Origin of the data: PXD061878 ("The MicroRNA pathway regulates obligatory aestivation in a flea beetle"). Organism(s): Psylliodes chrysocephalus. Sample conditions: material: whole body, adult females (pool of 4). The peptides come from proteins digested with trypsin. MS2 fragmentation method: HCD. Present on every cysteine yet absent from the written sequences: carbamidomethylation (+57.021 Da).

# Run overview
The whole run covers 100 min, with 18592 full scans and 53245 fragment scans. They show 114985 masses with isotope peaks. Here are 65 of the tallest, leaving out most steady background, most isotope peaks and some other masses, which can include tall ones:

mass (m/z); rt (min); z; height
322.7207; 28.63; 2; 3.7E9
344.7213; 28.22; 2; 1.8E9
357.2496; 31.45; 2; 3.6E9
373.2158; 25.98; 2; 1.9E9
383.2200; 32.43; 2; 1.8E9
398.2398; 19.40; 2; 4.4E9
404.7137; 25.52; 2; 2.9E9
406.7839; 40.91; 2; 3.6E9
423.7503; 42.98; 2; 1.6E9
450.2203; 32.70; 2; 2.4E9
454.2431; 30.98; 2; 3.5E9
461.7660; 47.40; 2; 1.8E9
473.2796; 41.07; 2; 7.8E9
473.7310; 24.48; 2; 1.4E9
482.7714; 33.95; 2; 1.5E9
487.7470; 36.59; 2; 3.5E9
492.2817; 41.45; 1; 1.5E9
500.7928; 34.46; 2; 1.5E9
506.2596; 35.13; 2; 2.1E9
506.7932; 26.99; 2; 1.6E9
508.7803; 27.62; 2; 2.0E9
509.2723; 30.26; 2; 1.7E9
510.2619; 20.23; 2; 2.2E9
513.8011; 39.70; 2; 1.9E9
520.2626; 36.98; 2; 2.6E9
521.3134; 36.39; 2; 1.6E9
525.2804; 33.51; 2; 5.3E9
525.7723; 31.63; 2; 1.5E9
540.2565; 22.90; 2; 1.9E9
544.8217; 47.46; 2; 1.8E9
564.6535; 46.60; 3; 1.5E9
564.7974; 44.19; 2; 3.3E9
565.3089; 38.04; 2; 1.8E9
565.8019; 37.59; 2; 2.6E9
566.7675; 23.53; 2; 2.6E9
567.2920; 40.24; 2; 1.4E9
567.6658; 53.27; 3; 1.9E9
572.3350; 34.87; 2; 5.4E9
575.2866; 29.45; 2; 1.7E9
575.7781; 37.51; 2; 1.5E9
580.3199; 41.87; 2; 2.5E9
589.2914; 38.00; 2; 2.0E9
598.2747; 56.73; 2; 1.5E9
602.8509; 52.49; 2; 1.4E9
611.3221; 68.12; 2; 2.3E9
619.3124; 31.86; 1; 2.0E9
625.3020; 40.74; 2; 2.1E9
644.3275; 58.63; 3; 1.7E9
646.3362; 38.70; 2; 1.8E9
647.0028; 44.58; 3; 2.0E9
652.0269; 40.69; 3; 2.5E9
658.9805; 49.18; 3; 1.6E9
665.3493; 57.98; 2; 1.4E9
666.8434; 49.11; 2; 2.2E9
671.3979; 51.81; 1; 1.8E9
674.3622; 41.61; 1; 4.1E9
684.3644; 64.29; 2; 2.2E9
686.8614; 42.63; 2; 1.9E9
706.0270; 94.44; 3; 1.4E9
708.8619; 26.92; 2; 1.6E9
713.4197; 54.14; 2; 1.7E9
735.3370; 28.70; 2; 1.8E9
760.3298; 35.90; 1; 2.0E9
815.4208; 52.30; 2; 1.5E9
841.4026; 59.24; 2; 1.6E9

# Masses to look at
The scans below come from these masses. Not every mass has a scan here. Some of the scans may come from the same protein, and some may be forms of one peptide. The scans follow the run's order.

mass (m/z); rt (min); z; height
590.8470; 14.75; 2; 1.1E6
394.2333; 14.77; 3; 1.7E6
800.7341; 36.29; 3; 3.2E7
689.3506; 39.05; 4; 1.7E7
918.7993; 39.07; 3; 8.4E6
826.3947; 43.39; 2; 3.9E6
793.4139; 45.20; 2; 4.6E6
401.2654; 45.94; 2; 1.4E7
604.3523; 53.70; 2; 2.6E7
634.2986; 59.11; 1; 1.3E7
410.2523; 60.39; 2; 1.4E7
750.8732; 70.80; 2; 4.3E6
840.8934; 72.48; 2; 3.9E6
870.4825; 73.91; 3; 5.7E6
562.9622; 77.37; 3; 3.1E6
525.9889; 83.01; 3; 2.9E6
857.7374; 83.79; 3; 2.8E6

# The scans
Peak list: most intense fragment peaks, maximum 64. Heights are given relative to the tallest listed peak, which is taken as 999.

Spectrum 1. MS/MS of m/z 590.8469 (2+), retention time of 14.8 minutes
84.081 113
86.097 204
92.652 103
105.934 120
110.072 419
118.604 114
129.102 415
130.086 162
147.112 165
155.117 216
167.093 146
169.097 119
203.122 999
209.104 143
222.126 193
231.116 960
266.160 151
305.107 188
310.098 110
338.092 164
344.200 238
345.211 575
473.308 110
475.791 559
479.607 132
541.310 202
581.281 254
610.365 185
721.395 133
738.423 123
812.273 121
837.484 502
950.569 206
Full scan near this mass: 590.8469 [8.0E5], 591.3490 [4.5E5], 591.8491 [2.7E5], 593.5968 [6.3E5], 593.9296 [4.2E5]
Possible sequences:
1. VMIVQHKPTK - 99%
Protein: cAMP-dependent protein kinase (PSYICH_LOCUS2986, A0A9P0G7V8)
Identified fragments:
84.081: imm K-NH3
86.097: imm L/I
110.072: imm H
129.102: y1-H2O
130.086: y1-NH3
147.112: y1
203.122: a2
231.116: b2
266.160: int HK
344.200: b3
345.211: y3
473.308: y4
475.791: y8++
541.310: y9++
610.365: y5
721.395: y6-NH3
738.423: y6
837.484: y7
950.569: y8

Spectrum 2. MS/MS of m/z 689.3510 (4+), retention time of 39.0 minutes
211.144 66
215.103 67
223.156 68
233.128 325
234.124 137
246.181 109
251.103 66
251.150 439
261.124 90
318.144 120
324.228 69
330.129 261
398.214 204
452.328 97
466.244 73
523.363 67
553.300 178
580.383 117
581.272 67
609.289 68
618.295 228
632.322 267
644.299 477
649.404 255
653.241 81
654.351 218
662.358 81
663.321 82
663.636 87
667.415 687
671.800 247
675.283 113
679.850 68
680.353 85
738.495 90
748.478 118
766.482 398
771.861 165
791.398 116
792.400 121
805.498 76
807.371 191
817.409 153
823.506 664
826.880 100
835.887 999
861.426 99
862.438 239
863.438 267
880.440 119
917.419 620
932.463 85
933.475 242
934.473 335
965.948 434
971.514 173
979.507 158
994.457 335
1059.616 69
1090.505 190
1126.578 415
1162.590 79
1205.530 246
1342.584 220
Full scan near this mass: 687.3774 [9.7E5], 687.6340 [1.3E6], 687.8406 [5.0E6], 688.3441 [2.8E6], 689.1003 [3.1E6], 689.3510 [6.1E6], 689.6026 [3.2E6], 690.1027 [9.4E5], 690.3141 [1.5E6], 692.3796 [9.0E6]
Possible sequences:
1. KPLIAGSVGPYGASLHDGSEYTGSYVK isolated at M+1 - 99%
Protein: Hcy-binding domain-containing protein (PSYICH_LOCUS9505, A0A9P0CUK6)
Identified fragments:
211.144: int PL
223.156: int LH-CO
233.128: int PY-CO
246.181: y2
251.103: int SY
251.150: int LH
261.124: int PY
318.144: int GPY
324.228: int PLI
452.328: b4
523.363: b5
553.300: y5
580.383: b6
644.299: y18+++
649.404: b7-H2O
654.351: y6
667.415: b7
671.800: y12++
748.478: b8-H2O
766.482: b8
771.861: y14++
805.498: b9-H2O
807.371: y15++
817.409: y7
823.506: b9
826.880: y16-H2O++
835.887: y16++
917.419: y17++
965.948: y18++
994.457: y19++
1090.505: y10
1205.530: y11
1342.584: y12

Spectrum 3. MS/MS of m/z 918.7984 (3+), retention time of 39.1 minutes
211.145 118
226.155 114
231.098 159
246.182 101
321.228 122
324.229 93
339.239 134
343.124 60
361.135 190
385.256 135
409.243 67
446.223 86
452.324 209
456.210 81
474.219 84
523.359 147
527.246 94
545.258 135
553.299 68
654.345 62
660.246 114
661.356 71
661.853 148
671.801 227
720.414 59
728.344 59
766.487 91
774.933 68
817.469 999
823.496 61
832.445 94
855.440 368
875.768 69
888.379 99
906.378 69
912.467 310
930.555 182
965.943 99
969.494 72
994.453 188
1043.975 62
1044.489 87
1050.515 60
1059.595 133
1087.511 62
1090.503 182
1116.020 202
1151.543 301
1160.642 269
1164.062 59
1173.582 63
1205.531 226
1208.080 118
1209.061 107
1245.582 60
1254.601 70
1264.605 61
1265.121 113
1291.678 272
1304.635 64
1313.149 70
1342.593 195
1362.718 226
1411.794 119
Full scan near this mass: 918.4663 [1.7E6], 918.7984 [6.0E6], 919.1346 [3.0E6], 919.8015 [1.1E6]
Possible sequences:
1. KPLIAGSVGPYGASLHDGSEYTGSYVK isolated at M+1 - 99%
Protein: Hcy-binding domain-containing protein (PSYICH_LOCUS9505, A0A9P0CUK6)
Identified fragments:
211.145: int PL
226.155: b2
246.182: y2
321.228: b3-H2O
324.229: int PLI
339.239: b3
409.243: y3
452.324: b4
523.359: b5
553.299: y5
654.345: y6
671.801: y12++
728.344: y13++
766.487: b8
774.933: b16++
823.496: b9
832.445: b17++
875.768: y26+++
912.467: prec-H2O+++
965.943: y18++
994.453: y19++
1043.975: y20++
1050.515: b21++
1087.511: y21++
1090.503: y10
1116.020: y22++
1151.543: y23++
1164.062: b24-H2O++
1205.531: y11
1208.080: y24++
1254.601: b25++
1264.605: y25++
1304.635: y26-NH3++
1313.149: y26++
1342.593: y12
1411.794: b15

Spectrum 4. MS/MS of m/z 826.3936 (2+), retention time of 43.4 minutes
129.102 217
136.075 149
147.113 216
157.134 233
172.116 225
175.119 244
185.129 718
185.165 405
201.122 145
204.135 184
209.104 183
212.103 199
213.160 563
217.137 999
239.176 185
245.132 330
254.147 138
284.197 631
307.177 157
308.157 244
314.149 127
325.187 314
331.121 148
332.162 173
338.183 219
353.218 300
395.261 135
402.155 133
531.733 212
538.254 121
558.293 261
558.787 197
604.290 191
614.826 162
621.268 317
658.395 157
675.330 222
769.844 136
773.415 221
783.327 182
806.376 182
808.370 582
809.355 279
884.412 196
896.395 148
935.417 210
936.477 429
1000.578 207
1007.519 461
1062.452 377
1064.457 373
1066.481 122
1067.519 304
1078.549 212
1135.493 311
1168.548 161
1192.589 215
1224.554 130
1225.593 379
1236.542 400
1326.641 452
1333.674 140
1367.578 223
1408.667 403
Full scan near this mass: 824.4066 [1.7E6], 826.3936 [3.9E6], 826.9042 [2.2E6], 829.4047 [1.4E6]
Possible sequences:
1. LAVMTAEEMANDEVK isolated at M+1 - 99%
Protein: Transcription elongation factor (PSYICH_LOCUS5904, A0A9P0GBP9)
Identified fragments:
129.102: y1-H2O
147.113: y1
157.134: a2
185.129: b2
284.197: b3
332.162: int VMT
604.290: y5
675.330: y6
806.376: y7
935.417: y8
1064.457: y9
1135.493: y10
1236.542: y11
1367.578: y12

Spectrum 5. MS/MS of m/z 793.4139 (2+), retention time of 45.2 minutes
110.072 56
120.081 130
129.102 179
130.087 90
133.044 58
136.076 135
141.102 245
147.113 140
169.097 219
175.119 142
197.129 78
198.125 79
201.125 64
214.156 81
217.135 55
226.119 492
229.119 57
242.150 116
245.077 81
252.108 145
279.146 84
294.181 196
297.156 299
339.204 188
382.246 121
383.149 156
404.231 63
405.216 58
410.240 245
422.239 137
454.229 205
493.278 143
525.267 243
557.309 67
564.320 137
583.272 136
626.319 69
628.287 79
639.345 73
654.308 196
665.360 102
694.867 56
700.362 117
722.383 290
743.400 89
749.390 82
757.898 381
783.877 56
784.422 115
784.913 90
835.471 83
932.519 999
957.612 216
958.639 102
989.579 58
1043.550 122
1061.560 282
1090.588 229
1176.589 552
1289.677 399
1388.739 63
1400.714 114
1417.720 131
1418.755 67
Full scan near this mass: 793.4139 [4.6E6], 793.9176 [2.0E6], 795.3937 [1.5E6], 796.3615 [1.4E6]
Possible sequences:
1. APQLDEPLGTAAQFK - 99%
Protein: Eukaryotic translation initiation factor 4 gamma 3 (PSYICH_LOCUS8672, A0A9P0GFD5)
Identified fragments:
120.081: imm F
129.102: y1-H2O
130.087: y1-NH3
141.102: a2
147.113: y1
169.097: b2
198.125: int PQ-CO
201.125: int LD-CO
214.156: int QL-CO
226.119: int PQ
229.119: int LD
242.150: int QL
245.077: int DE
279.146: b3-H2O
294.181: y2
297.156: b3
339.204: int PQL
382.246: a4
404.231: y3-H2O
405.216: y3-NH3
410.240: b4
422.239: y3
454.229: int PQLD
493.278: y4
525.267: b5
564.320: y5
583.272: int PQLDE
626.319: a6
654.308: b6
665.360: y6
700.362: y13-H2O++
722.383: y7
749.390: y14-NH3++
757.898: y14++
835.471: y8
932.519: y9
1043.550: y10-H2O
1061.560: y10
1176.589: y11
1289.677: y12
1400.714: y13-NH3
1417.720: y13

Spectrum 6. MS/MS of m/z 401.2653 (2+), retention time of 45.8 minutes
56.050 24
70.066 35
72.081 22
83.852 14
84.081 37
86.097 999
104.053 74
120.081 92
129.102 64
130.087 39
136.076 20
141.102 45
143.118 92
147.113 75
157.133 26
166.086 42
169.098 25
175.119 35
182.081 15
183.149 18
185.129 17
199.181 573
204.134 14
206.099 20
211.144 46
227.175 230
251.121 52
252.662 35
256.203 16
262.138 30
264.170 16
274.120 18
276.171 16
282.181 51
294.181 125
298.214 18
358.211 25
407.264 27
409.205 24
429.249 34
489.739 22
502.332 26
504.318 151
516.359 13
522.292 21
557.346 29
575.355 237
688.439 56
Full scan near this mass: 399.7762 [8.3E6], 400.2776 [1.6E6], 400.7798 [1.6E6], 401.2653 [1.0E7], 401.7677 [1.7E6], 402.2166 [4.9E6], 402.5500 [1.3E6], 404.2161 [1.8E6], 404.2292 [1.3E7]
Possible sequences:
1. LLAPLFK - 99%
Protein: Eukaryotic translation initiation factor 4 gamma 3 (PSYICH_LOCUS8672, A0A9P0GFD5)
Identified fragments:
70.066: imm P
84.081: imm K-NH3
86.097: imm L/I
120.081: imm F
129.102: y1-H2O
130.087: y1-NH3
141.102: int AP-CO
147.113: y1
157.133: int LA-CO
169.098: int AP
183.149: int PL-CO
185.129: int LA
199.181: a2
211.144: int PL
227.175: b2
252.662: y4++
276.171: y2-H2O
282.181: int LAP
294.181: y2
298.214: b3
358.211: int PLF
407.264: y3
429.249: int APLF
504.318: y4
575.355: y5
688.439: y6

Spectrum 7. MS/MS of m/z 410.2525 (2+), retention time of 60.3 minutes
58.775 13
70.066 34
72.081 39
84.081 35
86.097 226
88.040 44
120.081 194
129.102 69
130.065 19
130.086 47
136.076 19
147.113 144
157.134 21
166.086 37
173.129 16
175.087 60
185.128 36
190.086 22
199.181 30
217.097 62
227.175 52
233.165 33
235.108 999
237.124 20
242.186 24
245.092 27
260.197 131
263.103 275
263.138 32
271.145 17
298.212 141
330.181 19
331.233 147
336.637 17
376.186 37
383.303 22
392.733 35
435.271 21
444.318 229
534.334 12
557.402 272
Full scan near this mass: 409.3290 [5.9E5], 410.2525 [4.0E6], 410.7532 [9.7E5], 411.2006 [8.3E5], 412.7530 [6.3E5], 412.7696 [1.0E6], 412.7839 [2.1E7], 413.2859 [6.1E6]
Possible sequences:
1. DFLLALK - 99%
Protein: Eukaryotic translation initiation factor 4 gamma 3 (PSYICH_LOCUS8672, A0A9P0GFD5)
Identified fragments:
84.081: imm K-NH3
86.097: imm L/I
88.040: a1
120.081: imm F
129.102: y1-H2O
130.086: y1-NH3
147.113: y1
157.134: int LA-CO
185.128: int LA
199.181: int LL-CO
227.175: int LL
235.108: a2
242.186: y2-H2O
245.092: b2-H2O
260.197: y2
263.103: b2
298.212: int LLA
331.233: y3
376.186: b3
444.318: y4
557.402: y5

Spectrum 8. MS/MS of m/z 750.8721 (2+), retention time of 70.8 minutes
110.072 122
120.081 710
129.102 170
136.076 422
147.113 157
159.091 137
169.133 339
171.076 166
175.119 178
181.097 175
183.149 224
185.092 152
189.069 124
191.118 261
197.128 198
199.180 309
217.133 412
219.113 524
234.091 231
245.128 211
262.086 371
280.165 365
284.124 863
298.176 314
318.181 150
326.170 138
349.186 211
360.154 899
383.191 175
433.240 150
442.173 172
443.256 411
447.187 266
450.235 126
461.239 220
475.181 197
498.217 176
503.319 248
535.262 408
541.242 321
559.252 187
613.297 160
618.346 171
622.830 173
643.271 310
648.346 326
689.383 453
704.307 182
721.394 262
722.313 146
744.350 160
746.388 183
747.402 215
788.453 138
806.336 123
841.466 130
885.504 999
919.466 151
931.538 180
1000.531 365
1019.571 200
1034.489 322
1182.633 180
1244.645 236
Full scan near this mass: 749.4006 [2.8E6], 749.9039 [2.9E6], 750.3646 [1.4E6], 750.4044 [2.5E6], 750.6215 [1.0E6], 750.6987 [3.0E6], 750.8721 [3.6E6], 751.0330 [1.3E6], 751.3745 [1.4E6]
Possible sequences:
1. QQPIDGDVLWSSR - 90%
Protein: Hcy-binding domain-containing protein (PSYICH_LOCUS9505, A0A9P0CUK6)
Identified fragments:
159.091: imm W
175.119: y1
245.128: y2-NH3
349.186: y3
450.235: b4-NH3
535.262: y4
648.346: y5
919.466: y8
1034.489: y9

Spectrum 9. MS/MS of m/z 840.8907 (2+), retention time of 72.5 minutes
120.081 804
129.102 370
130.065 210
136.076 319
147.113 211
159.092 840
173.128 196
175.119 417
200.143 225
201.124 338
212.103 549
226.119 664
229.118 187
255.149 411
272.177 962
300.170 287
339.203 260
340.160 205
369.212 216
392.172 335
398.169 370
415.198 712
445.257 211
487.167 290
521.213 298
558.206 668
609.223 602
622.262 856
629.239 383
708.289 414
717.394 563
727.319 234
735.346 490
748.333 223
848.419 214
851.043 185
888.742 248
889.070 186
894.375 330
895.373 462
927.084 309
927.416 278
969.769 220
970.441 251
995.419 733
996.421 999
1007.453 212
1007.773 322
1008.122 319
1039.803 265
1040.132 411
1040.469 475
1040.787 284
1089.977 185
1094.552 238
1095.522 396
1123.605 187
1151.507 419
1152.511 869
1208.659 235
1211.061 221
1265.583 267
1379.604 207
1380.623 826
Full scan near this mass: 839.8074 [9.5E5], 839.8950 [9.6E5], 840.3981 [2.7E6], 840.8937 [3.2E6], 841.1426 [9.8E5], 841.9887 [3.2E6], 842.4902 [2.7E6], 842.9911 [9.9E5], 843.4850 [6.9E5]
Possible sequences:
1. WLDLGVTWVGGCCR isolated at M+2 - 90%
Protein: Hcy-binding domain-containing protein (PSYICH_LOCUS9505, A0A9P0CUK6)
Identified fragments:
159.092: imm W
175.119: y1
272.177: a2
300.170: b2
415.198: b3
609.223: y5
708.289: y6
894.375: y7
895.373: y7 iso1
995.419: y8
996.421: y8 iso1
1151.507: y10
1152.511: y10 iso1

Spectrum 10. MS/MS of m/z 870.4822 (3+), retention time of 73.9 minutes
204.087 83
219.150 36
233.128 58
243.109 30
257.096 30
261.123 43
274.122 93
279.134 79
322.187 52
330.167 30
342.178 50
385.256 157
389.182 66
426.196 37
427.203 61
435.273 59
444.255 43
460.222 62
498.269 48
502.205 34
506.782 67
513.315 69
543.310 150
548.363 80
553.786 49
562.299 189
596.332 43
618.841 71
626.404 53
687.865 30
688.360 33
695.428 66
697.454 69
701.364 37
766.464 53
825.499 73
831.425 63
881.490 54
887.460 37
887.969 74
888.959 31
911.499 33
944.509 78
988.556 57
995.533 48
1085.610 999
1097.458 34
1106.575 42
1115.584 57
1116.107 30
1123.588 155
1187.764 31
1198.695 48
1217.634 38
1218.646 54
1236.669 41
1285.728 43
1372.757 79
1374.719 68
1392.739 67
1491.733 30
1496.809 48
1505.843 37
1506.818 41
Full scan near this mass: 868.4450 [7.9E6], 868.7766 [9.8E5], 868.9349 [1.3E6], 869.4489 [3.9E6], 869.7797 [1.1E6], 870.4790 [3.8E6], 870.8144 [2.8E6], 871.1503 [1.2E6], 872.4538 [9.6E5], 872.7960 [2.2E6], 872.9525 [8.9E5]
Possible sequences:
1. LAHLIFADNQLSSIPYQALQPLR isolated at M+1 - 99%
Protein: Regulatory protein zeste (PSYICH_LOCUS14759, A0A9P0D6A4)
Identified fragments:
233.128: int PY-CO
243.109: int NQ
261.123: int PY
322.187: b3
385.256: y3
389.182: int PYQ
435.273: b4
460.222: int PYQA
498.269: b9++
513.315: y4
543.310: y9++
553.786: b10-NH3++
562.299: b10++
618.841: b11++
626.404: y5
695.428: b6
701.364: int PYQALQ
766.464: b7
825.499: y7
881.490: b8
988.556: y8
995.533: b9
1085.610: y9
1123.588: b10
1198.695: y10
1236.669: b11
1285.728: y11
1372.757: y12
1392.739: b13-H2O

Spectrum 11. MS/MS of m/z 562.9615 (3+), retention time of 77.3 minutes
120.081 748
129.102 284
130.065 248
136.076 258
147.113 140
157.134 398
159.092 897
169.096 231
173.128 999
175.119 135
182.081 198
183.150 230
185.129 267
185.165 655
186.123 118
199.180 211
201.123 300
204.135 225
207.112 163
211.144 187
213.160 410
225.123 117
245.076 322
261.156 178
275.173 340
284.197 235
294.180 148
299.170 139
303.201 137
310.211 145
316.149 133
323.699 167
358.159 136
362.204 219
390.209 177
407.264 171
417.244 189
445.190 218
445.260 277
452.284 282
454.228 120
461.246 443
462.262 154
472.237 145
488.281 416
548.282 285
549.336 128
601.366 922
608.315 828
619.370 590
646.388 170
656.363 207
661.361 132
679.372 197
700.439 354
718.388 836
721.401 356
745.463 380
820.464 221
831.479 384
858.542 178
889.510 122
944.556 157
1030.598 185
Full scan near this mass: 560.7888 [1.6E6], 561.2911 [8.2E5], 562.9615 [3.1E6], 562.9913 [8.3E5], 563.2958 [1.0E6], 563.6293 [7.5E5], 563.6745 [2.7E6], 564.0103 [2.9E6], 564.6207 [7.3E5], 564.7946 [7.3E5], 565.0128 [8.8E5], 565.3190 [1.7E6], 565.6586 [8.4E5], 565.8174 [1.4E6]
Possible sequences:
1. SIDEIQDWVLANVGK - 99%
Protein: Eukaryotic translation initiation factor 4 gamma 3 (PSYICH_LOCUS8672, A0A9P0GFD5)
Identified fragments:
129.102: y1-H2O
147.113: y1
159.092: imm W
173.128: a2
186.123: y2-H2O
201.123: b2
204.135: y2
299.170: int LAN
303.201: y3
316.149: b3
358.159: int IDE
417.244: y4
445.190: b4
488.281: y5
601.366: y6
700.439: y7
Probable second peptide in the scan: IVAPAPPVILGIWTNK/3 at m/z 563.68, with b2 213.160, y2 261.156, b3 284.197, y3 362.204, b5 452.284, y4 548.282, b6 549.336, b7 646.388, y5 661.361, y6 718.388, b8 745.463, b9 858.542, y8 944.556

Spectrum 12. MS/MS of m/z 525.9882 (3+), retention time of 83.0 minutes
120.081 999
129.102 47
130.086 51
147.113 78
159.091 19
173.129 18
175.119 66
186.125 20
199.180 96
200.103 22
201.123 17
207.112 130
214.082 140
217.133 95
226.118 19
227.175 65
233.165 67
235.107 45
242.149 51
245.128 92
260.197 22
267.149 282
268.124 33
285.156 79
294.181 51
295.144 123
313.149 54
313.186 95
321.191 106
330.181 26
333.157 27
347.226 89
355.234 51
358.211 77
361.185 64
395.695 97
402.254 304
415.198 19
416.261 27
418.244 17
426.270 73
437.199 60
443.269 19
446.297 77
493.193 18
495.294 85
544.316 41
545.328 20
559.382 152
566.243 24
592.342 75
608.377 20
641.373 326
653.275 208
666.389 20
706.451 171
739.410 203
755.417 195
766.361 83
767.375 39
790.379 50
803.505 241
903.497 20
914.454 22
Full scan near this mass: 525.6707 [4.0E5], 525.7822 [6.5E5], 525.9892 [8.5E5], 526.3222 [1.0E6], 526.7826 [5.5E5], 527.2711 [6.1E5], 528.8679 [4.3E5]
Possible sequences:
1. ILQAISFPFLVSLK - 99%
Protein: cAMP-dependent protein kinase (PSYICH_LOCUS2986, A0A9P0G7V8)
Identified fragments:
120.081: imm F
129.102: y1-H2O
130.086: y1-NH3
147.113: y1
173.129: int IS-CO
199.180: a2
200.103: int QA
201.123: int IS
207.112: int SF-CO
217.133: int FP-CO
227.175: b2
235.107: int SF
242.149: int LQ
245.128: int FP
260.197: y2
313.186: int LQA
347.226: y3
355.234: b3
358.211: int PFL
402.254: y7++
426.270: b4
446.297: y4
544.316: int PFLVS
559.382: y5
608.377: b6-H2O
666.389: y12-H2O++
706.451: y6
803.505: y7

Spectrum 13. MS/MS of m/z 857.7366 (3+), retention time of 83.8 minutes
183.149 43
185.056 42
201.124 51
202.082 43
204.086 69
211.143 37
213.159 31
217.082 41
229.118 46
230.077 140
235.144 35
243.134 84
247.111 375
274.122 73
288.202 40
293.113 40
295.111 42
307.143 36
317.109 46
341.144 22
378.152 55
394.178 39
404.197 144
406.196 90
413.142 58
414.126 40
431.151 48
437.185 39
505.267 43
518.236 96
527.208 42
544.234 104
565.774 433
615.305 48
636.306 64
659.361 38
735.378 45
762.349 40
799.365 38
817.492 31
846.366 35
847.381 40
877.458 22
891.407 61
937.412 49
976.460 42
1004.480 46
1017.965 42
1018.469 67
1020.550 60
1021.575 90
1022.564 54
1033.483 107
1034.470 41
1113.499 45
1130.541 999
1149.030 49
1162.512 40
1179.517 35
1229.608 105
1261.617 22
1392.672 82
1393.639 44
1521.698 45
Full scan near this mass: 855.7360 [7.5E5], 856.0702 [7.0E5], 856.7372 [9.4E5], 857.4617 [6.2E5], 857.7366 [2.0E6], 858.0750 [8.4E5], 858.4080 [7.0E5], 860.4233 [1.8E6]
Possible sequences:
1. DNSNLYMVLEYVPGGEMFSHLR - 99%
Protein: cAMP-dependent protein kinase (PSYICH_LOCUS2986, A0A9P0G7V8)
Identified fragments:
202.082: a2
213.159: int VL
230.077: b2
243.134: int LE
288.202: y2
293.113: int EY
295.111: int YM
317.109: b3
341.144: int PGGE
394.178: int YMV
406.196: int LEY
413.142: b4-H2O
414.126: b4-NH3
431.151: b4
505.267: int VLEY
527.208: b5-NH3
544.234: b5
565.774: y10++
615.305: y11++
659.361: y5
937.412: b8
976.460: y8
1033.483: y9
1130.541: y10
1162.512: b10-NH3
1229.608: y11
1392.672: y12
1521.698: y13

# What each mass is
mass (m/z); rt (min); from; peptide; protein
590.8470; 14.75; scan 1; VMIVQHKPTK; cAMP-dependent protein kinase (A0A9P0G7V8)
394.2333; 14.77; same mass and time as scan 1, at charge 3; VMIVQHKPTK; cAMP-dependent protein kinase (A0A9P0G7V8)
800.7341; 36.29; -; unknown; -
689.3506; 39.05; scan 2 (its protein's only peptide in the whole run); KPLIAGSVGPYGASLHDGSEYTGSYVK isolated at M+1; Hcy-binding domain-containing protein (A0A9P0CUK6) (rests on one peptide)
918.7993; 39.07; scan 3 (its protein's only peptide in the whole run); KPLIAGSVGPYGASLHDGSEYTGSYVK isolated at M+1; Hcy-binding domain-containing protein (A0A9P0CUK6) (rests on one peptide)
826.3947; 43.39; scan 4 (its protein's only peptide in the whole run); LAVMTAEEMANDEVK isolated at M+1; Transcription elongation factor (A0A9P0GBP9) (rests on one peptide)
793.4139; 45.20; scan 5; APQLDEPLGTAAQFK; Eukaryotic translation initiation factor 4 gamma 3 (A0A9P0GFD5)
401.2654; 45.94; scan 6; LLAPLFK; Eukaryotic translation initiation factor 4 gamma 3 (A0A9P0GFD5)
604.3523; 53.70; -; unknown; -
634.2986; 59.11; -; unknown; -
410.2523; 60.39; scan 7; DFLLALK; Eukaryotic translation initiation factor 4 gamma 3 (A0A9P0GFD5)
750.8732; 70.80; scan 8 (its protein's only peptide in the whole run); QQPIDGDVLWSSR; Hcy-binding domain-containing protein (A0A9P0CUK6) (rests on one peptide)
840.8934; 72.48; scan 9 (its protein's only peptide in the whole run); WLDLGVTWVGGCCR isolated at M+2; Hcy-binding domain-containing protein (A0A9P0CUK6) (rests on one peptide)
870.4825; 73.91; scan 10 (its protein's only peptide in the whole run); LAHLIFADNQLSSIPYQALQPLR isolated at M+1; Regulatory protein zeste (A0A9P0D6A4) (rests on one peptide)
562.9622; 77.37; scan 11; SIDEIQDWVLANVGK; Eukaryotic translation initiation factor 4 gamma 3 (A0A9P0GFD5)
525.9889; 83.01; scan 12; ILQAISFPFLVSLK; cAMP-dependent protein kinase (A0A9P0G7V8)
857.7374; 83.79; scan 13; DNSNLYMVLEYVPGGEMFSHLR; cAMP-dependent protein kinase (A0A9P0G7V8)

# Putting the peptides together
- Scans 1, 12 and 13: 3 peptides of cAMP-dependent protein kinase (PSYICH_LOCUS2986, A0A9P0G7V8). These scans cover residues 60-69, 97-110 and 115-136 of its 353 residues.
- Scans 2, 3, 8 and 9: 3 peptides of Hcy-binding domain-containing protein (PSYICH_LOCUS9505, A0A9P0CUK6). These scans cover residues 49-61, 135-161 and 311-324 of its 346 residues.
- Scans 5, 6, 7 and 11: 4 peptides of Eukaryotic translation initiation factor 4 gamma 3 (PSYICH_LOCUS8672, A0A9P0GFD5). These scans cover residues 680-686, 1126-1140, 1406-1412 and 1485-1499 of its 1635 residues.